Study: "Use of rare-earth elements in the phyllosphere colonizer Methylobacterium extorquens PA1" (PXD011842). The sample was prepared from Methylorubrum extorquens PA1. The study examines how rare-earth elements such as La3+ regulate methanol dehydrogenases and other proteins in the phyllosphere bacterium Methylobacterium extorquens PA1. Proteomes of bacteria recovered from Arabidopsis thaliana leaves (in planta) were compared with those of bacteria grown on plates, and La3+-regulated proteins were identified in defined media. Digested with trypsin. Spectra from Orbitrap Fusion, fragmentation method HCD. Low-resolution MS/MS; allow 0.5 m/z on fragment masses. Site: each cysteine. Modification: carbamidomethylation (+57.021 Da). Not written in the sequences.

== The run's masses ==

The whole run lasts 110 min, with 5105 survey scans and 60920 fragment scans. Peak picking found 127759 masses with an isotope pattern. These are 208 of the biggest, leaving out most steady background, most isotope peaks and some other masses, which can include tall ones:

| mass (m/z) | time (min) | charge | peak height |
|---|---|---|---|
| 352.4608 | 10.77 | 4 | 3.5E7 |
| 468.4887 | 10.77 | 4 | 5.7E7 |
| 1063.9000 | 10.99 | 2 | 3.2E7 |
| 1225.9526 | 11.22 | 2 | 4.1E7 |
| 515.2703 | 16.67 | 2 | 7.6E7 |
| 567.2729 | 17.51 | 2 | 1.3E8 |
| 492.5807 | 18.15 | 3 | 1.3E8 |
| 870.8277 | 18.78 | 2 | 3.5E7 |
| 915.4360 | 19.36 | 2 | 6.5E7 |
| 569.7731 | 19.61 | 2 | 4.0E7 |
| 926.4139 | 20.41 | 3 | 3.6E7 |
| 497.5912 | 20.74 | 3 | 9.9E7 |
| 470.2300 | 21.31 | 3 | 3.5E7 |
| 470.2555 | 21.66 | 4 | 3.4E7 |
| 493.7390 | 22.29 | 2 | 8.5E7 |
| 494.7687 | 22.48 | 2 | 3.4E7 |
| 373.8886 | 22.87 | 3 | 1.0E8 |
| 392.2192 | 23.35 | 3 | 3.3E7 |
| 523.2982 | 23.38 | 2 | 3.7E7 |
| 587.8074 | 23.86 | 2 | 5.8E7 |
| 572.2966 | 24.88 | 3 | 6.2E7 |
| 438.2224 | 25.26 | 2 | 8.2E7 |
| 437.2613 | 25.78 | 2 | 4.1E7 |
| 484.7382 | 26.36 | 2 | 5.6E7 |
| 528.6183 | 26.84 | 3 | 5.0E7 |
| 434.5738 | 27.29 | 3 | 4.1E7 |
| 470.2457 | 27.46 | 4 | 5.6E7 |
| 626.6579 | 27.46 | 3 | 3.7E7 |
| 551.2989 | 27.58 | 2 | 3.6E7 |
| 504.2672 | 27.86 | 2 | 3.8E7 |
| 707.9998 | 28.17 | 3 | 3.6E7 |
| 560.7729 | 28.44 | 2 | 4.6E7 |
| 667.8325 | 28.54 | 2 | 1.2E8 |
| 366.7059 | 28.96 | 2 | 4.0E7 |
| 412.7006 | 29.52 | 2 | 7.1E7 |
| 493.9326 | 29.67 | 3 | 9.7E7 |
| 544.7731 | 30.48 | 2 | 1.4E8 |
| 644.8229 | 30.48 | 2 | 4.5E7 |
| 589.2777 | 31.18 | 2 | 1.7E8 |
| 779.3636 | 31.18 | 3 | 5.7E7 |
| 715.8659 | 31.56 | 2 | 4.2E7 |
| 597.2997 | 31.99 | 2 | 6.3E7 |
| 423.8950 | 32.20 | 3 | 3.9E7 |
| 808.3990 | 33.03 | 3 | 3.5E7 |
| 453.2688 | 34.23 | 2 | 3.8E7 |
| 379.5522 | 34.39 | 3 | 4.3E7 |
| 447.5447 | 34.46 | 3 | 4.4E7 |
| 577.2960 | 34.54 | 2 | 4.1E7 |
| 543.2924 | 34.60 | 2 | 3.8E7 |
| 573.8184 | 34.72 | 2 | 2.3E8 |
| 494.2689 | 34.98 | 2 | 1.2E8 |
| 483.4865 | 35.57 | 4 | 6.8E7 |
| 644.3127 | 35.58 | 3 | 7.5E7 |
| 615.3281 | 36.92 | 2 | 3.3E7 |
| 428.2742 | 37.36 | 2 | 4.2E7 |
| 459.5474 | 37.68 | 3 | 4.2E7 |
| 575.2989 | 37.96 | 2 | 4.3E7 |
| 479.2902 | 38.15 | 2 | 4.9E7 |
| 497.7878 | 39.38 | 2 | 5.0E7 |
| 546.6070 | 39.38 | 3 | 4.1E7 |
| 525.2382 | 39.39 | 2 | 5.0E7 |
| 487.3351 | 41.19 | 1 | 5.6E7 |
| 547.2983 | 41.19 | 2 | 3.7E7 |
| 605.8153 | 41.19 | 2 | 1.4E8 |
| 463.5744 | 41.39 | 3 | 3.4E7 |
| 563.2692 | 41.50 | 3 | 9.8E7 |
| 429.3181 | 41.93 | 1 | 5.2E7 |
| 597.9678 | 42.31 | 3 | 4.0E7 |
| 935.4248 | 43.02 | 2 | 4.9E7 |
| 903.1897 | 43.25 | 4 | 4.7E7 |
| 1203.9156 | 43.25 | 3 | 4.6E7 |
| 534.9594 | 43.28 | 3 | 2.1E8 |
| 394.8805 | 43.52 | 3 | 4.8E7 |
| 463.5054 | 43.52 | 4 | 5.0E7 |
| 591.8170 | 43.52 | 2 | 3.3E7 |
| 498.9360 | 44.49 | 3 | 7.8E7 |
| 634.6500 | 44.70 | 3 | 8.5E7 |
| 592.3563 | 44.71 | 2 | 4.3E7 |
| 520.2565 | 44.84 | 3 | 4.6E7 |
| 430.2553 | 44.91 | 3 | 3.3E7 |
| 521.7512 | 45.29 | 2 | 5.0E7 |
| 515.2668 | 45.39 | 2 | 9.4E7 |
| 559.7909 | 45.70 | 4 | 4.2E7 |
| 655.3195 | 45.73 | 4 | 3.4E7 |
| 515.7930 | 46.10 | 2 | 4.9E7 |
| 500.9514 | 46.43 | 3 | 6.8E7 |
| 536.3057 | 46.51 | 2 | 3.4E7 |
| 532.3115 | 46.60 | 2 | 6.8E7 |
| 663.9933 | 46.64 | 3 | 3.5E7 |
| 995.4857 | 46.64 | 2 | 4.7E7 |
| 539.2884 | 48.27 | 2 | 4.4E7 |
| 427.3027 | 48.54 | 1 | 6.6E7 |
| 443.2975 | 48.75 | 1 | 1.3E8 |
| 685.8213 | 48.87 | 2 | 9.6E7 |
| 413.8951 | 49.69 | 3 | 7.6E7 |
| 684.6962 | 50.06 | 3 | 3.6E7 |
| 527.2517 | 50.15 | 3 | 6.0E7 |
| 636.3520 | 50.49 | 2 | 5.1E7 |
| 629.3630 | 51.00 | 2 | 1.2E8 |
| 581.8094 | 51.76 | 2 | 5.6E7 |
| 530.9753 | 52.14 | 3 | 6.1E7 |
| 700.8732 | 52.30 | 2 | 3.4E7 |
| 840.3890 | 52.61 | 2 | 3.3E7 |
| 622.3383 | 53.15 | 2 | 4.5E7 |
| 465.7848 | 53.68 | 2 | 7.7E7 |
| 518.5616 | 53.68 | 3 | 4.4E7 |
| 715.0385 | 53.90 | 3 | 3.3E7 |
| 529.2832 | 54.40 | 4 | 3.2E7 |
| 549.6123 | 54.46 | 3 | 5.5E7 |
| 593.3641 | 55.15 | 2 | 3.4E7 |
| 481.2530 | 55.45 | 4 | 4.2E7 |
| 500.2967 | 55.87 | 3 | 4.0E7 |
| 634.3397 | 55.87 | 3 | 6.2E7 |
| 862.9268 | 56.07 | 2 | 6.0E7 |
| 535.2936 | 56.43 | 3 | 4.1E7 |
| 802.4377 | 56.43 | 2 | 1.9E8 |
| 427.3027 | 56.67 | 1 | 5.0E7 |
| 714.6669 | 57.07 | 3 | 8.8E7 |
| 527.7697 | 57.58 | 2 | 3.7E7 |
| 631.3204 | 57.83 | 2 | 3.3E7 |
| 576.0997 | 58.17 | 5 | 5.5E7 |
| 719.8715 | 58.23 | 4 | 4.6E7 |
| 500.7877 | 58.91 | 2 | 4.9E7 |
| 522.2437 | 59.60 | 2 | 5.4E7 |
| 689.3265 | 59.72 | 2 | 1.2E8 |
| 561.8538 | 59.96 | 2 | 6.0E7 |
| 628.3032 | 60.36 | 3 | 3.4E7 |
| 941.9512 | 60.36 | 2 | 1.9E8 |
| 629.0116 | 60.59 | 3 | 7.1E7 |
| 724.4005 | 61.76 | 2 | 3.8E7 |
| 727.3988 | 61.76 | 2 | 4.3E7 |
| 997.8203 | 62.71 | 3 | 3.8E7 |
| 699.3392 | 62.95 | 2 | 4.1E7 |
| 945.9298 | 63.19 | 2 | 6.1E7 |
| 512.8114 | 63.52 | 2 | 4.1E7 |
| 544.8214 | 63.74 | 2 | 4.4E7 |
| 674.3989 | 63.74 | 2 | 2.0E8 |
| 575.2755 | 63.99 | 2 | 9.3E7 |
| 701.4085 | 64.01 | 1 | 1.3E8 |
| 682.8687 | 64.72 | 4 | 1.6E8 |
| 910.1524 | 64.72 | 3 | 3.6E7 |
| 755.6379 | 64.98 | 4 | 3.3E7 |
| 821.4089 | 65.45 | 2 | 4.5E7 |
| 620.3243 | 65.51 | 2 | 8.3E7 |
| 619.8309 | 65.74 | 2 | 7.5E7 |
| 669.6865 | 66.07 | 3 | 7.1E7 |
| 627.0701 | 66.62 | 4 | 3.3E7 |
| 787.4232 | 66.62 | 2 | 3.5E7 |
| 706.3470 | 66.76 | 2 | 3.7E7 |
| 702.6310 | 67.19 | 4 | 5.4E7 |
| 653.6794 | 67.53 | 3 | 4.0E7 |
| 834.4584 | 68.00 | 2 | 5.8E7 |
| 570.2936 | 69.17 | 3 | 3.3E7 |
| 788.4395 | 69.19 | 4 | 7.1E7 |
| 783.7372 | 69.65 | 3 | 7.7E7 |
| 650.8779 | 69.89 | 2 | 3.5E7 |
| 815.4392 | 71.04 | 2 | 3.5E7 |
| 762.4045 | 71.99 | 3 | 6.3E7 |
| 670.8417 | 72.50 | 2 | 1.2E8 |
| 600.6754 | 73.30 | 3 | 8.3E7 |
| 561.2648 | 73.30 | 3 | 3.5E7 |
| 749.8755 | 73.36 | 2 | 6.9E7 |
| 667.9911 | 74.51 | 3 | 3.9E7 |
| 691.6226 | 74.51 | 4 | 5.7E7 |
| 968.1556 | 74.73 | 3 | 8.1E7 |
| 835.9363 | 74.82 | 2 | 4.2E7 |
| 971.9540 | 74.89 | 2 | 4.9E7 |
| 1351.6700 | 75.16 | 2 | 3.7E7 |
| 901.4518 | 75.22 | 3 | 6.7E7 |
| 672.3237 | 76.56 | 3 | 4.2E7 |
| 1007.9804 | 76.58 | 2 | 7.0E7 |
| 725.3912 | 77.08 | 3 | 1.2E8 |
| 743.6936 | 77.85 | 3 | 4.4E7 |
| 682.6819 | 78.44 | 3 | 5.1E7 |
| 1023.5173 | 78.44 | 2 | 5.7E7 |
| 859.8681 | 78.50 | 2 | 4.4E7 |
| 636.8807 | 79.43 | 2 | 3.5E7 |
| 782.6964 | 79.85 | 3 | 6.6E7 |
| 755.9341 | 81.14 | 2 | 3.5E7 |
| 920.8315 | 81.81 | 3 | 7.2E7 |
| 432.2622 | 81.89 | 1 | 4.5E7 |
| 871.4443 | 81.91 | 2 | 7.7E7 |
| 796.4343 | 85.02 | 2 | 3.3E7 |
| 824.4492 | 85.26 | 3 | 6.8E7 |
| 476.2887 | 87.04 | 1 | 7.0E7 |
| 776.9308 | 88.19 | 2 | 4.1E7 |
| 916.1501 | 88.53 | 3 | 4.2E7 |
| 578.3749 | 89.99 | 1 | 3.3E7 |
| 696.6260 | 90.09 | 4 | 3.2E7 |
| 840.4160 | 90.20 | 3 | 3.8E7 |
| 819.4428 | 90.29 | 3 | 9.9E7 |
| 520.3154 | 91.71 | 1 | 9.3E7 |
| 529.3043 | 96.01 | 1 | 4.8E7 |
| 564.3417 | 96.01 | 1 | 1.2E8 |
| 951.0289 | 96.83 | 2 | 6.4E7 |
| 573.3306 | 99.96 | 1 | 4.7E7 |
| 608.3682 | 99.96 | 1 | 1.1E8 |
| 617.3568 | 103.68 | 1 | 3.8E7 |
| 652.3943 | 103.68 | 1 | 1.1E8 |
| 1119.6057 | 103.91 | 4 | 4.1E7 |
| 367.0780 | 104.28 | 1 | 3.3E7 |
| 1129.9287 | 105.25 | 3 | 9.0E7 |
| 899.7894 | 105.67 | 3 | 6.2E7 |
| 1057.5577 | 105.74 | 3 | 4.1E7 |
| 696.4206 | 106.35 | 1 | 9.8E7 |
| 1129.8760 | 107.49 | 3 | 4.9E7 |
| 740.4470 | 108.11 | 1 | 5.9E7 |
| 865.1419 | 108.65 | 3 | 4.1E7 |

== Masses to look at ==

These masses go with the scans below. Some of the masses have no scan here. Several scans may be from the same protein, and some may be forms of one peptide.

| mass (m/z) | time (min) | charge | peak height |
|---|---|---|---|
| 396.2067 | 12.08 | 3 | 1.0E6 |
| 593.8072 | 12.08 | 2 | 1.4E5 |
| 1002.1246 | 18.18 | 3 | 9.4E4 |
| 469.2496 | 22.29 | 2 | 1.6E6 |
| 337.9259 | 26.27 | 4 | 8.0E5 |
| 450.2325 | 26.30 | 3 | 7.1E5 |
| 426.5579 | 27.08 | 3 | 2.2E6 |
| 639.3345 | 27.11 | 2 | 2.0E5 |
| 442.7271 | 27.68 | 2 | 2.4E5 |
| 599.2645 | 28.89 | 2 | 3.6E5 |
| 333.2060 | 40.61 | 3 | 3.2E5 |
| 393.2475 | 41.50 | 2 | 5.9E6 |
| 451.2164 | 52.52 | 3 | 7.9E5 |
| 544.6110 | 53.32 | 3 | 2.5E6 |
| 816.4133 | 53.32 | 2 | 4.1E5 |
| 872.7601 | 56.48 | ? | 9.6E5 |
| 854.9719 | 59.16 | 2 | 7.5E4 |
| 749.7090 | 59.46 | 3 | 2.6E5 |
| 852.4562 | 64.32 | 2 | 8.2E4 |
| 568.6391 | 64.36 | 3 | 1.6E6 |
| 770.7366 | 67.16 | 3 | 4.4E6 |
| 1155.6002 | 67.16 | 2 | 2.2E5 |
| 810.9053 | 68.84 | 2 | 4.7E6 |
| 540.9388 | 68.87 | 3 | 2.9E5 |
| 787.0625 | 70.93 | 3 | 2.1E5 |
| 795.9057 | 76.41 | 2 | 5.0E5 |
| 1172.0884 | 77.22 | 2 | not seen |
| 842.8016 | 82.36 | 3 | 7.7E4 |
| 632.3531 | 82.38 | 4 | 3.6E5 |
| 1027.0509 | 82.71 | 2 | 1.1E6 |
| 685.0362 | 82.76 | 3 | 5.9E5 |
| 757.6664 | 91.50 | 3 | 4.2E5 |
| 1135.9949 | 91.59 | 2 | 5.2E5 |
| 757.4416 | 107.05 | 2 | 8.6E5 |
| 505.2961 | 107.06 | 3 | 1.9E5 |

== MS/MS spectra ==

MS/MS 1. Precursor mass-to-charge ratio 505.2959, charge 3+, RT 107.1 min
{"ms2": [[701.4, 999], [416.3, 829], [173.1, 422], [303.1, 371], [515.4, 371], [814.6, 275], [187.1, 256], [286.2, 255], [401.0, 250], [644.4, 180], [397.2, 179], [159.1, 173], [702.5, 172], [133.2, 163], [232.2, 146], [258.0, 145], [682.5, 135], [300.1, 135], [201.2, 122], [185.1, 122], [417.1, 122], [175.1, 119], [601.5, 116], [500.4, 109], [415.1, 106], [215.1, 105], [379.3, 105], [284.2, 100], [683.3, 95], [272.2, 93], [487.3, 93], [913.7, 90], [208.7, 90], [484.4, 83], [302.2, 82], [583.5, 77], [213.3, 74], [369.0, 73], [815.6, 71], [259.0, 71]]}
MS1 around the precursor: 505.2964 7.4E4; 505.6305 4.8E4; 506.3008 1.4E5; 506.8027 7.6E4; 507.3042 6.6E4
Rank 1: SLTLWVIGEVLAGR - 99%
From: Beta-lactamase hydrolase-like protein phosphatase-like domain-containing protein (TK0001_4868, A0A2N9AVV8, Methylorubrum extorquens)
Assignments: 175.1 = y1 | 232.2 = y2 | 303.1 = y3 | 416.3 = y4 | 515.4 = y5 | 644.4 = y6 | 701.4 = y7 | 814.6 = y8 | 913.7 = y9 | 201.2 = b2 | 302.2 = b3 | 415.1 = b4 | 601.5 = b5 | 500.4 = b9(2+) | 215.1 = y2-NH3 | 286.2 = y3-NH3 | 284.2 = b3-H2O | 397.2 = b4-H2O | 583.5 = b5-H2O | 682.5 = b6-H2O | 173.1 = a2 | 159.1 = W immonium | 417.1 = y4 iso1 | 702.5 = y7 iso1 | 815.6 = y8 iso1

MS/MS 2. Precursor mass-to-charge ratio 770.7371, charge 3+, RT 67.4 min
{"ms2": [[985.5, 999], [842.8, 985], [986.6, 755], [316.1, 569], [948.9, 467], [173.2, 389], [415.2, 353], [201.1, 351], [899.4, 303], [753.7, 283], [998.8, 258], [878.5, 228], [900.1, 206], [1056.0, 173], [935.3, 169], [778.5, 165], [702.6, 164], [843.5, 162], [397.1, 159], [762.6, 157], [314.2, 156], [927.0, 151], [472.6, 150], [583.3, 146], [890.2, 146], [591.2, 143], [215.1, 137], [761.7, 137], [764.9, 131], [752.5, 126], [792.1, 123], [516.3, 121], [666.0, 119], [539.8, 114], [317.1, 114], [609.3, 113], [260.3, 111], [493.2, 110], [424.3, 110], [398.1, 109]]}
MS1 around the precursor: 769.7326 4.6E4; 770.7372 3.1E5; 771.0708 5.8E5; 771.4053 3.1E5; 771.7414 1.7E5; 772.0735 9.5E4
Rank 1: TVDVVLGNLEDAVPADQKEAAR - 90%
From: CoA ester lyase (BK022_25435, A0A1S1NV59, Methylorubrum extorquens)
Assignments: 985.5 = y9 | 493.2 = y9(2+) | 424.3 = y12(3+) | 842.8 = y16(2+) | 899.4 = y17(2+) | 948.9 = y18(2+) | 666.0 = y19(3+) | 1056.0 = y20(2+) | 201.1 = b2 | 316.1 = b3 | 415.2 = b4 | 314.2 = b6(2+) | 609.3 = b6-H2O | 173.2 = a2 | 764.9 = p-H2O(3+) | 986.6 = y9 iso1

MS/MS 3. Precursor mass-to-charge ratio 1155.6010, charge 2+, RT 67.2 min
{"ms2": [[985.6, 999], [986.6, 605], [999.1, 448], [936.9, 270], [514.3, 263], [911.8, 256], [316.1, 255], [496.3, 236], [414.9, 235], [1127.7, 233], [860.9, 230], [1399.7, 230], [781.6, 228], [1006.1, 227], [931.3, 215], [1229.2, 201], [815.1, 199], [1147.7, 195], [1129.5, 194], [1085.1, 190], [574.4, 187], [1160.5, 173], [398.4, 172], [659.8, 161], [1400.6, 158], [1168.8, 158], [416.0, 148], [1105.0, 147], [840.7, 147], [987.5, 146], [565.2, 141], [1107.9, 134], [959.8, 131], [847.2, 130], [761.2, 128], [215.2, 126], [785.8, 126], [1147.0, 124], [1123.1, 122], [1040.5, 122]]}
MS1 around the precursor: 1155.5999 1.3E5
Rank 1: TVDVVLGNLEDAVPADQKEAAR - 90%
From: CoA ester lyase (BK022_25435, A0A1S1NV59, Methylorubrum extorquens)
Assignments: 574.4 = y5 | 985.6 = y9 | 1399.7 = y13 | 316.1 = b3 | 514.3 = b5 | 1040.5 = b10 | 496.3 = b5-H2O | 1147.0 = p-H2O(2+) | 986.6 = y9 iso1 | 1400.6 = y13 iso1

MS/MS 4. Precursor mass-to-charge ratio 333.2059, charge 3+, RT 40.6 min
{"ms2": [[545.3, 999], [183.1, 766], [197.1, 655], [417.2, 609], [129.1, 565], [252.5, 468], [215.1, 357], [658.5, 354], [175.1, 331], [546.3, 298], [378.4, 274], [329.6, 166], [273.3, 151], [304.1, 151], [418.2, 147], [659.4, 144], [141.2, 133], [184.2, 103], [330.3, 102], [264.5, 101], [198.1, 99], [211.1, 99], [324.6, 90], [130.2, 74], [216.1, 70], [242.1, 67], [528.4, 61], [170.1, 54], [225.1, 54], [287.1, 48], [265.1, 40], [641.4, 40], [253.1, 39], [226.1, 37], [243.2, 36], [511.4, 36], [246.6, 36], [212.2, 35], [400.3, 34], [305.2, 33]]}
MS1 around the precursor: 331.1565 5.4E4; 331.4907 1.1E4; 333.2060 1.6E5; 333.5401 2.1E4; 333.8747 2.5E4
Rank 1: ELPIKLER - 99%
From: CoA ester lyase (BK022_25435, A0A1S1NV59, Methylorubrum extorquens)
Assignments: 175.1 = y1 | 304.1 = y2 | 417.2 = y3 | 545.3 = y4 | 273.3 = y4(2+) | 658.5 = y5 | 329.6 = y5(2+) | 378.4 = y6(2+) | 252.5 = y6(3+) | 287.1 = y2-NH3 | 400.3 = y3-NH3 | 225.1 = b2-H2O | 215.1 = a2 | 418.2 = y3 iso1 | 546.3 = y4 iso1 | 659.4 = y5 iso1

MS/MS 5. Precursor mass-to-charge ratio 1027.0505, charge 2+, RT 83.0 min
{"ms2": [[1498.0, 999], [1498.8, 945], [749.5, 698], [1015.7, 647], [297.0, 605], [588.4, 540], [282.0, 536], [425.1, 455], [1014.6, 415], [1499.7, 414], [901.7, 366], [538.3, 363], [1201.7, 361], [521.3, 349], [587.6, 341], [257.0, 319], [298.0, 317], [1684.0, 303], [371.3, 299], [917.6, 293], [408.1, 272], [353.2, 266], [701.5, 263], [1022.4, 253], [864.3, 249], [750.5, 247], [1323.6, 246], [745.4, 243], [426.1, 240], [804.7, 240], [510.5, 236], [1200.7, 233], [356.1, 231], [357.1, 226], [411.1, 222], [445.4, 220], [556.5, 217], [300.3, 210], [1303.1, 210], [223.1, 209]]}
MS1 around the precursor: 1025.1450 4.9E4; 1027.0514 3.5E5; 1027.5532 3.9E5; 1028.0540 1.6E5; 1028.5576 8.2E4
Rank 1: LSVAGQPSLGEIEALGAEGVR - 90%
From: a variant or close relative of Beta-lactamase hydrolase-like protein phosphatase-like domain-containing protein (TK0001_4868, A0A2N9AVV8, Methylorubrum extorquens)
Assignments: 588.4 = y6 | 701.5 = y7 | 901.7 = y9 | 1014.6 = y10 | 1200.7 = y12 | 1498.0 = y15 | 749.5 = y15(2+) | 300.3 = b3 | 371.3 = b4 | 556.5 = b6 | 804.7 = y16-H2O(2+) | 353.2 = b4-H2O | 538.3 = b6-H2O | 1498.8 = y15 iso1

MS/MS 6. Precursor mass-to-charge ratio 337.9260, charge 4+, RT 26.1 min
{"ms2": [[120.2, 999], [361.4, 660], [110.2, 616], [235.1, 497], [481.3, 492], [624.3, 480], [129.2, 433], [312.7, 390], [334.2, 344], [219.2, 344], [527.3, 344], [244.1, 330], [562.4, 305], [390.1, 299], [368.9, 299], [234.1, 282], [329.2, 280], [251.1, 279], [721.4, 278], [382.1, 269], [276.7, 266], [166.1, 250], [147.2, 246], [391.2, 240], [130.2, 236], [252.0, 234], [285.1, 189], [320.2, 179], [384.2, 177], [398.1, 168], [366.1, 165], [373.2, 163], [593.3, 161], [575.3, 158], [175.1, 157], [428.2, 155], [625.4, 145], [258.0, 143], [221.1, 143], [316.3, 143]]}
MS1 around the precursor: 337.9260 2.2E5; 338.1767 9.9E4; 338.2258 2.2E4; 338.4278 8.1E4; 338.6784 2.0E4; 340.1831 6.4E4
Rank 1: MIHFVPPHNEK - 99%
From: CoA ester lyase (BK022_25435, A0A1S1NV59, Methylorubrum extorquens)
Assignments: 147.2 = y1 | 390.1 = y3 | 527.3 = y4 | 624.3 = y5 | 312.7 = y5(2+) | 721.4 = y6 | 361.4 = y6(2+) | 382.1 = b3 | 129.2 = y1-H2O | 373.2 = y3-NH3 | 110.2 = H immonium | 120.2 = F immonium | 625.4 = y5 iso1

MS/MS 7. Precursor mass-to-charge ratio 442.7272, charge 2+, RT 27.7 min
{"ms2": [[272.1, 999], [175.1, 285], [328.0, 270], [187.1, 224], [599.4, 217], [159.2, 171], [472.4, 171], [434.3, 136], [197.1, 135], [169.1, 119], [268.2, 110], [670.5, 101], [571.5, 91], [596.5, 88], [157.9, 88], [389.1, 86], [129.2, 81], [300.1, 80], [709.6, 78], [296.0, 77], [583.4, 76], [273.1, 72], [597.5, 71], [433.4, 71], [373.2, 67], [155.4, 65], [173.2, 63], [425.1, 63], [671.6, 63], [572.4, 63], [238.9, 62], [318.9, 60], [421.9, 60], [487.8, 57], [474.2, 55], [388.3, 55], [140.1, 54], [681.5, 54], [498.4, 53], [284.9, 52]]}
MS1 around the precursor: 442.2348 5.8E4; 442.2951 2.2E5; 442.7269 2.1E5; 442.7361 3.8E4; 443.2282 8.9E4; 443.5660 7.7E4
Rank 1: VSVPDDPR - 98%
From: Glutathione S-transferase (BK022_04135, A0A1S1P8V9, Methylorubrum extorquens)
Assignments: 175.1 = y1 | 272.1 = y2 | 599.4 = y5 | 300.1 = y5(2+) | 187.1 = b2 | 498.4 = b5 | 169.1 = b2-H2O | 268.2 = b3-H2O | 159.2 = a2

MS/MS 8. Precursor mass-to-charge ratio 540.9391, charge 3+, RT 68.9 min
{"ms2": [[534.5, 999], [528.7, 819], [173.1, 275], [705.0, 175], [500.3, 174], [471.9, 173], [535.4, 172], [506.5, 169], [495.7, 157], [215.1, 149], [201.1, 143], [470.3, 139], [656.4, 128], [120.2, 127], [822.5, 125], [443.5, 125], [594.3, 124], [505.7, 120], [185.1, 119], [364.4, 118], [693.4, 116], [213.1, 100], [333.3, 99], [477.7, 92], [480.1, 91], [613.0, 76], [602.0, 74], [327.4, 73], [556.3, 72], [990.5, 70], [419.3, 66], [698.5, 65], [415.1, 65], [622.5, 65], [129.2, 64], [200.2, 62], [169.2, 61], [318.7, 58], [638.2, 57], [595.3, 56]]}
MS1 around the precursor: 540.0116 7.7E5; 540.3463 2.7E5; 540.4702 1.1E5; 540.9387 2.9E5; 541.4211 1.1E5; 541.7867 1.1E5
Rank 1: TVFAPDPAEVNFASR - 99%
From: CoA ester lyase (BK022_25435, A0A1S1NV59, Methylorubrum extorquens)
Assignments: 333.3 = y3 | 594.3 = y5 | 693.4 = y6 | 822.5 = y7 | 990.5 = y9 | 495.7 = y9(2+) | 602.0 = y11(2+) | 201.1 = b2 | 419.3 = b4 | 173.1 = a2 | 120.2 = F immonium | 595.3 = y5 iso1

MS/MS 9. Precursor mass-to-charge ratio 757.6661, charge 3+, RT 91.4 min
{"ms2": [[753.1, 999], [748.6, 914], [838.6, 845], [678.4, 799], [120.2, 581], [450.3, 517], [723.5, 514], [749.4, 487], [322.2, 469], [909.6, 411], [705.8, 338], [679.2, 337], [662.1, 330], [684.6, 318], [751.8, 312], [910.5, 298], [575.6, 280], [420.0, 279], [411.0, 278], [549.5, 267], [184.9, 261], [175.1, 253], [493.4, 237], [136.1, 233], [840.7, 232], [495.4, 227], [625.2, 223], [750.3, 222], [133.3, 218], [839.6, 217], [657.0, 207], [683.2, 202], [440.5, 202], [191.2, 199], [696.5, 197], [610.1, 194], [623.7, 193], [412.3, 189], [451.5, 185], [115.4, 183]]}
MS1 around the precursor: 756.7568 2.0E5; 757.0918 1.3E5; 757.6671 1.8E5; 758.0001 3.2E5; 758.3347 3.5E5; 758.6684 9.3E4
Rank 1: AFYGPFGDFSDSAACEVQFR - 90%
From: CoA ester lyase (BK022_25435, A0A1S1NV59, Methylorubrum extorquens)
Assignments: 175.1 = y1 | 322.2 = y2 | 450.3 = y3 | 549.5 = y4 | 678.4 = y5 | 838.6 = y6 | 420.0 = y6(2+) | 909.6 = y7 | 191.2 = a2 | 751.8 = p-H2O(3+) | 120.2 = F immonium | 136.1 = Y immonium | 679.2 = y5 iso1 | 839.6 = y6 iso1 | 910.5 = y7 iso1

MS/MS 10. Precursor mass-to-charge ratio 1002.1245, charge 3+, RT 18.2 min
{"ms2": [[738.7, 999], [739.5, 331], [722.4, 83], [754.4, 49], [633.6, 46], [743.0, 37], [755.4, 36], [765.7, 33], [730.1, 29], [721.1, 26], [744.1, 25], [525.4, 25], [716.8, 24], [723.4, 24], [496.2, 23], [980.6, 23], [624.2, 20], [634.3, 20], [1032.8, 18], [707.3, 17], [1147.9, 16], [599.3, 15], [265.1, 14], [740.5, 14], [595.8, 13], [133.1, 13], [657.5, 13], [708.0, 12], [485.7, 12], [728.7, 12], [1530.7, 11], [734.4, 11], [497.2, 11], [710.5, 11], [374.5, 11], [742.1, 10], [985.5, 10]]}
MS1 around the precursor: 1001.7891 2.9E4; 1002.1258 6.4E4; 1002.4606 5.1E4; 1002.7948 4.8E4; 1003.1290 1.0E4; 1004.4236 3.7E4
Rank 1: WSAPVVAEICVGMEVTSYESAEIDTFN - 60%
From: Coenzyme PQQ synthesis protein A (pqqA, A0A1S1P254, Methylorubrum extorquens), if the peptide is right
Assignments: 496.2 = y4 | 738.7 = y6 | 722.4 = y19(3+) | 765.7 = b14(2+) | 739.5 = y6 iso1

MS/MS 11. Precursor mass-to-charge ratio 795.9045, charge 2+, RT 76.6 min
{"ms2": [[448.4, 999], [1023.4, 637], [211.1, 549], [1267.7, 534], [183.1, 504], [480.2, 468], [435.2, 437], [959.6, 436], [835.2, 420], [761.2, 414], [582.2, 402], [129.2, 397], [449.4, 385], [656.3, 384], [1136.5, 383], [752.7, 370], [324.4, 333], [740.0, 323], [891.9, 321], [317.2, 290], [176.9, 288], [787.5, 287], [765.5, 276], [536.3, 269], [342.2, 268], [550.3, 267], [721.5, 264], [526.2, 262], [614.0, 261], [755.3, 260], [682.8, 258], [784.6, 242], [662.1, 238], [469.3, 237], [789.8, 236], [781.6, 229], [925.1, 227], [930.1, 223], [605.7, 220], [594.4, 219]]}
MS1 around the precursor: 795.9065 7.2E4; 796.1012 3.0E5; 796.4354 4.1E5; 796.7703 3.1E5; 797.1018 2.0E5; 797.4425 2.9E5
Rank 1: IPIMLEECGLPYR - 99%
From: Glutathione S-transferase (BK022_21855, A0A1S1P1X4, Methylorubrum extorquens)
Assignments: 435.2 = y3 | 765.5 = y6 | 1023.4 = y8 | 1136.5 = y9 | 1267.7 = y10 | 211.1 = b2 | 324.4 = b3 | 550.3 = b5-H2O | 183.1 = a2

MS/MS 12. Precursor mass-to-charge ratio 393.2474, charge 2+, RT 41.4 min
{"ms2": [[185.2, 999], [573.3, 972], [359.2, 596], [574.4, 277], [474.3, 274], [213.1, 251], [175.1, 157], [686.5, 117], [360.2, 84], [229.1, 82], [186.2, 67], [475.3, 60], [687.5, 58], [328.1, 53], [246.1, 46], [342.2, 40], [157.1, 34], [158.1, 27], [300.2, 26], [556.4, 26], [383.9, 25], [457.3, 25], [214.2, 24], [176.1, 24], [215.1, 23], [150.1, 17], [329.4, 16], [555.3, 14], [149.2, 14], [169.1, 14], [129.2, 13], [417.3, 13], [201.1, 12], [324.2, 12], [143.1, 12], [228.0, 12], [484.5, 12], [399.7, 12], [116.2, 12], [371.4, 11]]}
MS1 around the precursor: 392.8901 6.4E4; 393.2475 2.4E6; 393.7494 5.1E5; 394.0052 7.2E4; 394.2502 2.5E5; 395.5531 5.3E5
Rank 1: VIVDLAR - 99%
From: CoA ester lyase (BK022_25435, A0A1S1NV59, Methylorubrum extorquens)
Assignments: 175.1 = y1 | 246.1 = y2 | 359.2 = y3 | 474.3 = y4 | 573.3 = y5 | 686.5 = y6 | 213.1 = b2 | 157.1 = y1-H2O | 229.1 = y2-NH3 | 342.2 = y3-NH3 | 457.3 = y4-NH3 | 556.4 = y5-NH3 | 185.2 = a2 | 360.2 = y3 iso1 | 475.3 = y4 iso1 | 574.4 = y5 iso1 | 687.5 = y6 iso1

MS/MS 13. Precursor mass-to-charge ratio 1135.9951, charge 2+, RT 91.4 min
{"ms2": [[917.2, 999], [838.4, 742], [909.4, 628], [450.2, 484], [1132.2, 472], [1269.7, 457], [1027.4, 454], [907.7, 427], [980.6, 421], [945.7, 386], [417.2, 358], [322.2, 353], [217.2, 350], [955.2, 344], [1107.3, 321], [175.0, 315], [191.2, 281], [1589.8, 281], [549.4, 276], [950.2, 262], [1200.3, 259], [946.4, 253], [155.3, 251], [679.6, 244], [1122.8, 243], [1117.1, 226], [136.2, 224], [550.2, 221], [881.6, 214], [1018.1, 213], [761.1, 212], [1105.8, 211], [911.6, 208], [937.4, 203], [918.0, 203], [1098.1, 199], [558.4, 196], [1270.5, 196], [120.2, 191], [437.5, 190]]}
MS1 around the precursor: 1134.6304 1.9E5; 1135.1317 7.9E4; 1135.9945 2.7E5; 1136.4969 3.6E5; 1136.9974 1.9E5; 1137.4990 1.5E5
The same neutral mass as scan 9, in a different charge state and at about the same time. Shared peaks include scan 9's y1, y2, y3, y4, y6 and y7.
Rank 1: AFYGPFGDFSDSAACEVQFR - 99%
From: CoA ester lyase (BK022_25435, A0A1S1NV59, Methylorubrum extorquens)
Assignments: 175.0 = y1 | 322.2 = y2 | 450.2 = y3 | 549.4 = y4 | 838.4 = y6 | 909.4 = y7 | 980.6 = y8 | 1269.7 = y11 | 917.2 = y16(2+) | 945.7 = y17(2+) | 1027.4 = y18(2+) | 1018.1 = y18-H2O(2+) | 191.2 = a2 | 120.2 = F immonium | 136.2 = Y immonium | 1270.5 = y11 iso1

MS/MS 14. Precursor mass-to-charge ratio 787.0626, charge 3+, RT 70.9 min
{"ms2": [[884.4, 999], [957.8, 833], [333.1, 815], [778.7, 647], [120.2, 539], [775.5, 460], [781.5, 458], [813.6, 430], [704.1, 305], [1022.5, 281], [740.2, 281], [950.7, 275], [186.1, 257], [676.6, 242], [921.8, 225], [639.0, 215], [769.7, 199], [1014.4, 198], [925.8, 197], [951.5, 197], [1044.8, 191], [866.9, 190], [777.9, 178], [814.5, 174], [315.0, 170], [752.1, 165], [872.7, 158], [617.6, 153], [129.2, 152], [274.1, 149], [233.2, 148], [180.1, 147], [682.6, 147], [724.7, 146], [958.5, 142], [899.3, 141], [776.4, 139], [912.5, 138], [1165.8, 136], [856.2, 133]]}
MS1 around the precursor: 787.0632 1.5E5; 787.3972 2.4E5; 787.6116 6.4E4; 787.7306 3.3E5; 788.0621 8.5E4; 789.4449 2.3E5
Rank 1: NAFLM(ox)GCAGAWTLHPSQVALAK - 90%
From: CoA ester lyase (BK022_25435, A0A1S1NV59, Methylorubrum extorquens)
Assignments: 813.6 = y8 | 950.7 = y9 | 740.2 = y14(2+) | 775.5 = y15(2+) | 884.4 = y17(2+) | 957.8 = y18(2+) | 639.0 = y18(3+) | 1014.4 = y19(2+) | 186.1 = b2 | 333.1 = b3 | 129.2 = y1-H2O | 781.5 = p-H2O(3+) | 120.2 = F immonium | 814.5 = y8 iso1 | 951.5 = y9 iso1

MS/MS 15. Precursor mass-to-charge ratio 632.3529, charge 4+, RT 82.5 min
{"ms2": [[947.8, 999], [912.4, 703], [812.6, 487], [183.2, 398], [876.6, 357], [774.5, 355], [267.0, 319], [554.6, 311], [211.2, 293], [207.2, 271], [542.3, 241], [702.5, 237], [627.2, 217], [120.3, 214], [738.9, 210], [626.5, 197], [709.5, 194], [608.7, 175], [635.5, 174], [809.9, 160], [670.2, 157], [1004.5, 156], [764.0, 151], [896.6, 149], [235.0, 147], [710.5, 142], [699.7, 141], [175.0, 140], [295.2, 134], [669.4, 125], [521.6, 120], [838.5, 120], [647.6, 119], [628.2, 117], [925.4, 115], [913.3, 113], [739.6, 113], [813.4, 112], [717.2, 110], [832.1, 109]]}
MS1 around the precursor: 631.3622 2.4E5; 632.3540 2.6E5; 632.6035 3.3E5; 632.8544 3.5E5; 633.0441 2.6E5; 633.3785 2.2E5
Rank 1: FFQPLAAGAPEPFRELPIKLER - 99%
From: CoA ester lyase (BK022_25435, A0A1S1NV59, Methylorubrum extorquens)
Assignments: 175.0 = y1 | 699.7 = y11(2+) | 764.0 = y12(2+) | 812.6 = y13(2+) | 542.3 = y13(3+) | 876.6 = y15(2+) | 912.4 = y16(2+) | 608.7 = y16(3+) | 947.8 = y17(2+) | 1004.5 = y18(2+) | 295.2 = b2 | 267.0 = a2

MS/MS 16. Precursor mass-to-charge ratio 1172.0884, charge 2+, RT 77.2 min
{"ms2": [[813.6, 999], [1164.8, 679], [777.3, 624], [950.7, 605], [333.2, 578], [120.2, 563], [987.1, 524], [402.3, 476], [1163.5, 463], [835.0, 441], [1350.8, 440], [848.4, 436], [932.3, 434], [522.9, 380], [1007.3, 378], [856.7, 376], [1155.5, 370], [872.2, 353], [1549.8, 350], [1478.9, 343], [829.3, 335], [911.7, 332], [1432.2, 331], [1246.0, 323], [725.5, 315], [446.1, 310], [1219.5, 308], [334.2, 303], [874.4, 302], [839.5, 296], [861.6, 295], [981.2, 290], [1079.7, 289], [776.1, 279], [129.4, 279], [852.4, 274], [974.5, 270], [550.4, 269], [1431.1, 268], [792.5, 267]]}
Relative to scan 14, this peptide measures about 16.00 Da lighter. Recurring here: that scan's b3, y8 and y9.
Rank 1: NAFLMGCAGAWTLHPSQVALAK - 99%
From: CoA ester lyase (BK022_25435, A0A1S1NV59, Methylorubrum extorquens)
Assignments: 402.3 = y4 | 813.6 = y8 | 950.7 = y9 | 1164.8 = y11 | 1350.8 = y12 | 1478.9 = y14 | 1549.8 = y15 | 1079.7 = y20(2+) | 333.2 = b3 | 1007.3 = b19(2+) | 848.4 = b8-NH3 | 1163.5 = p-H2O(2+) | 120.2 = F immonium

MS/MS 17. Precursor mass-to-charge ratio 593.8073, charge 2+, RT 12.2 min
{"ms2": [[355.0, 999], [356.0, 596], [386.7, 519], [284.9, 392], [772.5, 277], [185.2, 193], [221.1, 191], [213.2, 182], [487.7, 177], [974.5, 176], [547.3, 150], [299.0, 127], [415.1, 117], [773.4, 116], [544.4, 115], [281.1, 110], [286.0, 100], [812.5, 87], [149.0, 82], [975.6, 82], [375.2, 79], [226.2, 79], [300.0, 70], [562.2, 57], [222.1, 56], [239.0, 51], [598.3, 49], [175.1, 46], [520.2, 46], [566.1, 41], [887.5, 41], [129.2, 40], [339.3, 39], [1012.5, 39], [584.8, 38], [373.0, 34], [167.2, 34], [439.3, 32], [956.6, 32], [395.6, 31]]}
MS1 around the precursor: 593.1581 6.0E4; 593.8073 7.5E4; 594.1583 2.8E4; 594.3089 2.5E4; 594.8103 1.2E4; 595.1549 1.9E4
Rank 1: VLSDPKGDAER - 99%
From: CoA ester lyase (BK022_25435, A0A1S1NV59, Methylorubrum extorquens)
Assignments: 175.1 = y1 | 375.2 = y3 | 547.3 = y5 | 772.5 = y7 | 386.7 = y7(2+) | 887.5 = y8 | 974.5 = y9 | 487.7 = y9(2+) | 544.4 = y10(2+) | 213.2 = b2 | 415.1 = b4 | 812.5 = b8 | 1012.5 = b10 | 185.2 = a2 | 584.8 = p-H2O(2+) | 773.4 = y7 iso1 | 975.6 = y9 iso1

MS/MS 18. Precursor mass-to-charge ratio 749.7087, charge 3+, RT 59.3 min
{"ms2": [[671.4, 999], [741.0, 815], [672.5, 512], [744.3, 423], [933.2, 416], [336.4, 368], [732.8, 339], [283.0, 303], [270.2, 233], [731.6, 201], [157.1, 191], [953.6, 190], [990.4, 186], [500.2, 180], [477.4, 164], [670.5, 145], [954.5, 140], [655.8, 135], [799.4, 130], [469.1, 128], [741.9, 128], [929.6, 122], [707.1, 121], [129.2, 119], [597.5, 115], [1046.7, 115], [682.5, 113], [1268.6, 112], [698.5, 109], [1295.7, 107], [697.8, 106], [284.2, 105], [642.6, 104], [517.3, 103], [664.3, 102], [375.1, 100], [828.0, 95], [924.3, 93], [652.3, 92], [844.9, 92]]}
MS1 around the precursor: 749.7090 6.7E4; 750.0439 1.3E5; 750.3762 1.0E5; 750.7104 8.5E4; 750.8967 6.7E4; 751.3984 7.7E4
Rank 1: (carb)-LLINNRPDGEEPGQPGAAAER - 90%
From: Beta-lactamase hydrolase-like protein phosphatase-like domain-containing protein (TK0001_4868, A0A2N9AVV8, Methylorubrum extorquens)
Assignments: 517.3 = y5 | 671.4 = y7 | 336.4 = y7(2+) | 799.4 = y8 | 953.6 = y10 | 477.4 = y10(2+) | 1268.6 = y13 | 741.0 = y15(2+) | 933.2 = y18(2+) | 697.8 = y20(3+) | 157.1 = b1 | 270.2 = b2 | 500.2 = y5-NH3 | 597.5 = y12-H2O(2+) | 129.2 = a1 | 672.5 = y7 iso1 | 954.5 = y10 iso1

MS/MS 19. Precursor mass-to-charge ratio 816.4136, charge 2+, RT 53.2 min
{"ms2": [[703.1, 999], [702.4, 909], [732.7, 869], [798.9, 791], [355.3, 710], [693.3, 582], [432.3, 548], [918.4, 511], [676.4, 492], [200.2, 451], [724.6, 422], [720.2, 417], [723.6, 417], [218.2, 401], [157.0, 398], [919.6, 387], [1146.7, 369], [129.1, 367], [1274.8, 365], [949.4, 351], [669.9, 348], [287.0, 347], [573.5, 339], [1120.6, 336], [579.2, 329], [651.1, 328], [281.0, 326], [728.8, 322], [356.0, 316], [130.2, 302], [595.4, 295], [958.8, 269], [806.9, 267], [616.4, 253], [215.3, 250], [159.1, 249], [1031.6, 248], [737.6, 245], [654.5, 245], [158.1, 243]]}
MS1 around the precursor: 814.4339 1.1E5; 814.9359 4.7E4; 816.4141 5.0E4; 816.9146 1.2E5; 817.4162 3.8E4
Rank 1: ASAQQDLWHYTIAK - 99%
From: CoA ester lyase (BK022_25435, A0A1S1NV59, Methylorubrum extorquens)
Assignments: 218.2 = y2 | 432.3 = y4 | 595.4 = y5 | 732.7 = y6 | 918.4 = y7 | 1031.6 = y8 | 1146.7 = y9 | 1274.8 = y10 | 702.4 = y11(2+) | 737.6 = y12(2+) | 129.1 = y1-H2O | 200.2 = y2-H2O | 919.6 = y7 iso1

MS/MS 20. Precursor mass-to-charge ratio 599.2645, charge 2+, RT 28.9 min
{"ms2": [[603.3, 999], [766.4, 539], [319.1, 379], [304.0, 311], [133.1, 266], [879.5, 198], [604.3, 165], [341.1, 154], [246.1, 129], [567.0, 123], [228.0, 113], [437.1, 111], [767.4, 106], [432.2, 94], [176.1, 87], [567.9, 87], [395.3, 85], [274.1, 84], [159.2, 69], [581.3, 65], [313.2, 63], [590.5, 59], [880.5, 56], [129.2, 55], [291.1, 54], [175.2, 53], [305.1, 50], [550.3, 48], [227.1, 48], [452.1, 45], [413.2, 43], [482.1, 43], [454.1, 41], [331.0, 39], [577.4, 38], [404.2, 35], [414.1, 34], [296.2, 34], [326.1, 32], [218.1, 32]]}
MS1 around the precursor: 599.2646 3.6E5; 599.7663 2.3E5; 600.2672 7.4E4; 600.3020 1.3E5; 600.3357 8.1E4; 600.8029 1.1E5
Rank 1: TGCLYPSDER - 99%
From: Glutathione S-transferase (BK022_21855, A0A1S1P1X4, Methylorubrum extorquens)
Assignments: 175.2 = y1 | 304.0 = y2 | 603.3 = y5 | 766.4 = y6 | 879.5 = y7 | 159.2 = b2 | 319.1 = b3 | 432.2 = b4 | 291.1 = a3 | 404.2 = a4 | 590.5 = p-H2O(2+) | 604.3 = y5 iso1 | 767.4 = y6 iso1 | 880.5 = y7 iso1

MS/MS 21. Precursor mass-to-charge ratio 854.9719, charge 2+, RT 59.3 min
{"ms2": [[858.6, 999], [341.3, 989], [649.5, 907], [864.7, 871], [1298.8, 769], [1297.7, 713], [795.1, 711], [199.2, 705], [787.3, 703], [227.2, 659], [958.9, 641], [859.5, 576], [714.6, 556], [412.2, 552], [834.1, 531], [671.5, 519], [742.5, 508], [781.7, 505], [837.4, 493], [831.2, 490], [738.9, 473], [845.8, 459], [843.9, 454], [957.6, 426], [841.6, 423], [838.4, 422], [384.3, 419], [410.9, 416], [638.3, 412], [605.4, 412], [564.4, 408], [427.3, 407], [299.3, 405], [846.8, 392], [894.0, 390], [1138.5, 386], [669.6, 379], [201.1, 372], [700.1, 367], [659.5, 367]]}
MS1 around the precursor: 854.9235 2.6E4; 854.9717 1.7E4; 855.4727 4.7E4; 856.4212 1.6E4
Rank 1: LLNAPDGAVAGAVAVNTR - 90%
From: Fumarate reductase/succinate dehydrogenase flavoprotein subunit (BK022_04375, A0A1S1P3R5, Methylorubrum extorquens)
Assignments: 659.5 = y6 | 858.6 = y9 | 957.6 = y10 | 1297.7 = y14 | 649.5 = y14(2+) | 227.2 = b2 | 341.3 = b3 | 412.2 = b4 | 199.2 = a2 | 384.3 = a4 | 845.8 = p-H2O(2+) | 859.5 = y9 iso1

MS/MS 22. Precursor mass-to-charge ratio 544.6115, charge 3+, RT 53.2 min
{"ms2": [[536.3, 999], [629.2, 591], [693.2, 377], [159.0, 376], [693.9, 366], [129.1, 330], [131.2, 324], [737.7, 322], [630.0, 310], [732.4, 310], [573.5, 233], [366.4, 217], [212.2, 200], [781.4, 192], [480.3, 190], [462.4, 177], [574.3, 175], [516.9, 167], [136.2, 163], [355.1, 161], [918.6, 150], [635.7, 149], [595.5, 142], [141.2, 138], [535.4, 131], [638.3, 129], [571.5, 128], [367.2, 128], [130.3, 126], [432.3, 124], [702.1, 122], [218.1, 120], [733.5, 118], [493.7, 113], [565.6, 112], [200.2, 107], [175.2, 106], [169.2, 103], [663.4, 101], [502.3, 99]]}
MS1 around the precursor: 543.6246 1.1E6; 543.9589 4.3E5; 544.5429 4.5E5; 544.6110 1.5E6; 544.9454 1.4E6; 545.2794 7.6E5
Same neutral mass as scan 19, in a different charge state and at about the same time. The peaks in common include scan 19's y2, y4, y5, y6, y7, y11(2+) and y12(2+).
Rank 1: ASAQQDLWHYTIAK - 99%
From: CoA ester lyase (BK022_25435, A0A1S1NV59, Methylorubrum extorquens)
Assignments: 218.1 = y2 | 432.3 = y4 | 595.5 = y5 | 732.4 = y6 | 918.6 = y7 | 702.1 = y11(2+) | 737.7 = y12(2+) | 781.4 = y13(2+) | 129.1 = y1-H2O | 200.2 = y2-H2O | 141.2 = b2-H2O | 212.2 = b3-H2O | 131.2 = a2 | 136.2 = Y immonium | 733.5 = y6 iso1

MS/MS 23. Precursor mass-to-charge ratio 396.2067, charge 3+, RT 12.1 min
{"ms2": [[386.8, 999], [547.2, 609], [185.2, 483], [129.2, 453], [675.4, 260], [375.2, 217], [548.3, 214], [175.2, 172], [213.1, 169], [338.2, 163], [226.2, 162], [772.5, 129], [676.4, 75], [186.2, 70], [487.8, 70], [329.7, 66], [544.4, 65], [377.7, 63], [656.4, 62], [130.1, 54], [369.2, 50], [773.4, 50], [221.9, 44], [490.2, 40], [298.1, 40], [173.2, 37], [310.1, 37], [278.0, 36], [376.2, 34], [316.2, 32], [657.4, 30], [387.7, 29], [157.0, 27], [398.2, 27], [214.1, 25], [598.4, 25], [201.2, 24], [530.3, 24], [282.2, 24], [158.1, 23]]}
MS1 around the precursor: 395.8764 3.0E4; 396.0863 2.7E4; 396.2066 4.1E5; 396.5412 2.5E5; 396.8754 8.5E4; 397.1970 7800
The same neutral mass as scan 17, at another charge and at about the same time. Shared peaks include scan 17's b2, y1, y3, y5, y7, y7(2+), y9(2+) and y10(2+).
Rank 1: VLSDPKGDAER - 99%
From: CoA ester lyase (BK022_25435, A0A1S1NV59, Methylorubrum extorquens)
Assignments: 175.2 = y1 | 375.2 = y3 | 490.2 = y4 | 547.2 = y5 | 675.4 = y6 | 338.2 = y6(2+) | 226.2 = y6(3+) | 772.5 = y7 | 386.8 = y7(2+) | 487.8 = y9(2+) | 544.4 = y10(2+) | 213.1 = b2 | 282.2 = b3-H2O | 185.2 = a2 | 376.2 = y3 iso1 | 548.3 = y5 iso1 | 676.4 = y6 iso1 | 773.4 = y7 iso1

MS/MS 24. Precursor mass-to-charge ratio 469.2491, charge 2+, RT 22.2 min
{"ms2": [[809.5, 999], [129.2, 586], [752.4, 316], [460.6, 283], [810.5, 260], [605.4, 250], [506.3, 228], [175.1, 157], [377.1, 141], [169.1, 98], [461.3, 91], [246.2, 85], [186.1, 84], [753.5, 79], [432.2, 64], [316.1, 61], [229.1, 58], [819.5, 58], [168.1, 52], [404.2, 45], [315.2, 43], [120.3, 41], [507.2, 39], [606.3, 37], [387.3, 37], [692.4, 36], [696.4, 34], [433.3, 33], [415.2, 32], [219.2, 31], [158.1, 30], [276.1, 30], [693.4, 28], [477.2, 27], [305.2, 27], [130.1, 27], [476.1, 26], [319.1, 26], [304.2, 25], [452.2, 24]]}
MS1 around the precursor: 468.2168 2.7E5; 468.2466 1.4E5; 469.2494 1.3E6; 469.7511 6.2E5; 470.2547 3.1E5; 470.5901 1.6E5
Rank 1: KGFVEMAR - 99%
From: CoA ester lyase (BK022_25435, A0A1S1NV59, Methylorubrum extorquens)
Assignments: 175.1 = y1 | 246.2 = y2 | 377.1 = y3 | 506.3 = y4 | 605.4 = y5 | 752.4 = y6 | 809.5 = y7 | 186.1 = b2 | 432.2 = b4 | 692.4 = b6 | 229.1 = y2-NH3 | 168.1 = b2-H2O | 169.1 = b2-NH3 | 315.2 = b3-H2O | 316.1 = b3-NH3 | 415.2 = b4-NH3 | 305.2 = a3 | 460.6 = p-H2O(2+) | 507.2 = y4 iso1 | 606.3 = y5 iso1 | 753.5 = y6 iso1 | 810.5 = y7 iso1

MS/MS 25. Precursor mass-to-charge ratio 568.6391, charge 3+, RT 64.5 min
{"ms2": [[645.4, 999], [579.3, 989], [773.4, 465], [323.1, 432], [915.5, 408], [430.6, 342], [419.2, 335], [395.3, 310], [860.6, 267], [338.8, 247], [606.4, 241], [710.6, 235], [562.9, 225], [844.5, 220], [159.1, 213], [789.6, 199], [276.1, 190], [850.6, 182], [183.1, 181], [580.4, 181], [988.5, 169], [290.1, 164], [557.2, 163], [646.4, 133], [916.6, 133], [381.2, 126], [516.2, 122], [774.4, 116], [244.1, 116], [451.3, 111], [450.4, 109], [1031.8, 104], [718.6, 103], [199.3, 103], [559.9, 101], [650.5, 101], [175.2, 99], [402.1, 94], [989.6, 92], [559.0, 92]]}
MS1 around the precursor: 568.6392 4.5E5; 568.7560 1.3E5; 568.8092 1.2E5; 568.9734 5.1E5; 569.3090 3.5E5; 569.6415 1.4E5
Rank 1: RFFQPLAAGAPEPFR - 99%
From: CoA ester lyase (BK022_25435, A0A1S1NV59, Methylorubrum extorquens)
Assignments: 175.2 = y1 | 419.2 = y3 | 645.4 = y5 | 323.1 = y5(2+) | 773.4 = y7 | 844.5 = y8 | 915.5 = y9 | 451.3 = b3 | 579.3 = b4 | 338.8 = b5(2+) | 789.6 = b6 | 395.3 = b6(2+) | 860.6 = b7 | 430.6 = b7(2+) | 988.5 = b9 | 276.1 = a2 | 562.9 = p-H2O(3+) | 580.4 = b4 iso1 | 646.4 = y5 iso1 | 916.6 = y9 iso1 | 989.6 = b9 iso1

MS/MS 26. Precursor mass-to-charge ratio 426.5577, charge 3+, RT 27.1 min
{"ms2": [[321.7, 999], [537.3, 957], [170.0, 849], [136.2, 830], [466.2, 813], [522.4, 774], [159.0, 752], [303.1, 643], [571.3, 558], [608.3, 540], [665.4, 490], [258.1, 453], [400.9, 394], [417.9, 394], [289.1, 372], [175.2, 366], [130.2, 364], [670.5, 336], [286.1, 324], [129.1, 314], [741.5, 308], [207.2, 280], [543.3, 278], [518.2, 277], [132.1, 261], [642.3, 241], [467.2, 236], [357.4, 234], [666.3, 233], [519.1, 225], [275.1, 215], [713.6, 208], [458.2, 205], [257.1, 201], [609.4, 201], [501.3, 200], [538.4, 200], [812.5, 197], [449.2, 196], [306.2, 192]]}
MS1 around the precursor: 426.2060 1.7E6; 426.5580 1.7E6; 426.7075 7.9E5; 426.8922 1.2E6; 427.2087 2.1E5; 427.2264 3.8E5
Rank 1: LGRDEVAAYGAR - 99%
From: Beta-lactamase hydrolase-like protein phosphatase-like domain-containing protein (TK0001_4868, A0A2N9AVV8, Methylorubrum extorquens)
Assignments: 175.2 = y1 | 303.1 = y3 | 466.2 = y4 | 537.3 = y5 | 608.3 = y6 | 571.3 = b5 | 670.5 = b6 | 741.5 = b7 | 812.5 = b8 | 449.2 = y4-NH3 | 543.3 = b11-H2O(2+) or a5 | 136.2 = Y immonium | 467.2 = y4 iso1 | 538.4 = y5 iso1 | 609.4 = y6 iso1

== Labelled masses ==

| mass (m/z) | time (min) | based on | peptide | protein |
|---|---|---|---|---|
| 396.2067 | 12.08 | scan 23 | VLSDPKGDAER | CoA ester lyase (A0A1S1NV59) |
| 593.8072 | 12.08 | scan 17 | VLSDPKGDAER | CoA ester lyase (A0A1S1NV59) |
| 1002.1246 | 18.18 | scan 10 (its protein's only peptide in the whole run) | WSAPVVAEICVGMEVTSYESAEIDTFN (uncertain) | pqqA, if the peptide is right (rests on one peptide) |
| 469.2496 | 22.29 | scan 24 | KGFVEMAR | CoA ester lyase (A0A1S1NV59) |
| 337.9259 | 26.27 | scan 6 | MIHFVPPHNEK | CoA ester lyase (A0A1S1NV59) |
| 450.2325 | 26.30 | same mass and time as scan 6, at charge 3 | MIHFVPPHNEK | CoA ester lyase (A0A1S1NV59) |
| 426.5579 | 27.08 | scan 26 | LGRDEVAAYGAR | Beta-lactamase hydrolase-like protein phosphatase-like domain-containing protein (A0A2N9AVV8) |
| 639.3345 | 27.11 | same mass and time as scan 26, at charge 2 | LGRDEVAAYGAR | Beta-lactamase hydrolase-like protein phosphatase-like domain-containing protein (A0A2N9AVV8) |
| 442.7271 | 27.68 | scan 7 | VSVPDDPR | Glutathione S-transferase (A0A1S1P8V9) |
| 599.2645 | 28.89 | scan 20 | TGCLYPSDER | Glutathione S-transferase (A0A1S1P1X4) |
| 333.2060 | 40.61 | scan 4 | ELPIKLER | CoA ester lyase (A0A1S1NV59) |
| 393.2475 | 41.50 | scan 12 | VIVDLAR | CoA ester lyase (A0A1S1NV59) |
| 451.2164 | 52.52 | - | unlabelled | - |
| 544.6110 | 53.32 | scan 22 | ASAQQDLWHYTIAK | CoA ester lyase (A0A1S1NV59) |
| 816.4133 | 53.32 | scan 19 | ASAQQDLWHYTIAK | CoA ester lyase (A0A1S1NV59) |
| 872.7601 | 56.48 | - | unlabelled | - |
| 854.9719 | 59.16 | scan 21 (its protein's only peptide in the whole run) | LLNAPDGAVAGAVAVNTR | Fumarate reductase/succinate dehydrogenase flavoprotein subunit (A0A1S1P3R5) (rests on one peptide) |
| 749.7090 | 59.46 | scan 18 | (carb)-LLINNRPDGEEPGQPGAAAER | Beta-lactamase hydrolase-like protein phosphatase-like domain-containing protein (A0A2N9AVV8) |
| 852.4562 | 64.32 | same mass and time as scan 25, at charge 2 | RFFQPLAAGAPEPFR | CoA ester lyase (A0A1S1NV59) |
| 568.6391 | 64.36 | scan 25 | RFFQPLAAGAPEPFR | CoA ester lyase (A0A1S1NV59) |
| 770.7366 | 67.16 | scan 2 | TVDVVLGNLEDAVPADQKEAAR | CoA ester lyase (A0A1S1NV59) |
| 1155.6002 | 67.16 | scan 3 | TVDVVLGNLEDAVPADQKEAAR | CoA ester lyase (A0A1S1NV59) |
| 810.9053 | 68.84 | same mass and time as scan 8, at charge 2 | TVFAPDPAEVNFASR | CoA ester lyase (A0A1S1NV59) |
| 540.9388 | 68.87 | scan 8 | TVFAPDPAEVNFASR | CoA ester lyase (A0A1S1NV59) |
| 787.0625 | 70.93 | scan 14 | NAFLM(ox)GCAGAWTLHPSQVALAK | CoA ester lyase (A0A1S1NV59) |
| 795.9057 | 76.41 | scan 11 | IPIMLEECGLPYR | Glutathione S-transferase (A0A1S1P1X4) |
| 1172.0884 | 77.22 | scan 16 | NAFLMGCAGAWTLHPSQVALAK | CoA ester lyase (A0A1S1NV59) |
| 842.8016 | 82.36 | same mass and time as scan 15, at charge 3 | FFQPLAAGAPEPFRELPIKLER | CoA ester lyase (A0A1S1NV59) |
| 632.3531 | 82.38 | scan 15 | FFQPLAAGAPEPFRELPIKLER | CoA ester lyase (A0A1S1NV59) |
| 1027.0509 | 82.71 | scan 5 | LSVAGQPSLGEIEALGAEGVR | a variant or close relative of Beta-lactamase hydrolase-like protein phosphatase-like domain-containing protein (A0A2N9AVV8) |
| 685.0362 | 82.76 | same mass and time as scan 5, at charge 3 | LSVAGQPSLGEIEALGAEGVR | a variant or close relative of Beta-lactamase hydrolase-like protein phosphatase-like domain-containing protein (A0A2N9AVV8) |
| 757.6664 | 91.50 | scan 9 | AFYGPFGDFSDSAACEVQFR | CoA ester lyase (A0A1S1NV59) |
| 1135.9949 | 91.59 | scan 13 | AFYGPFGDFSDSAACEVQFR | CoA ester lyase (A0A1S1NV59) |
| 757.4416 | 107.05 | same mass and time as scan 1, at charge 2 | SLTLWVIGEVLAGR | Beta-lactamase hydrolase-like protein phosphatase-like domain-containing protein (A0A2N9AVV8) |
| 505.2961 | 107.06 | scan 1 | SLTLWVIGEVLAGR | Beta-lactamase hydrolase-like protein phosphatase-like domain-containing protein (A0A2N9AVV8) |

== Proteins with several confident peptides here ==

- Scans 1, 5, 18 and 26: 4 peptides of Beta-lactamase hydrolase-like protein phosphatase-like domain-containing protein (TK0001_4868, A0A2N9AVV8, Methylorubrum extorquens) or of its close relatives.
- Scans 2, 3, 4, 6, 8, 9, 12, 13, 14, 15, 16, 17, 19, 22, 23, 24 and 25: 12 peptides of CoA ester lyase (BK022_25435, A0A1S1NV59, Methylorubrum extorquens). These scans cover residues 6-39, 50-79, 206-230, 242-298 and 327-333 of its 349 residues.
- Scans 11 and 20: 2 peptides of Glutathione S-transferase (BK022_21855, A0A1S1P1X4, Methylorubrum extorquens). These scans cover residues 22-34 and 89-98 of its 211 residues.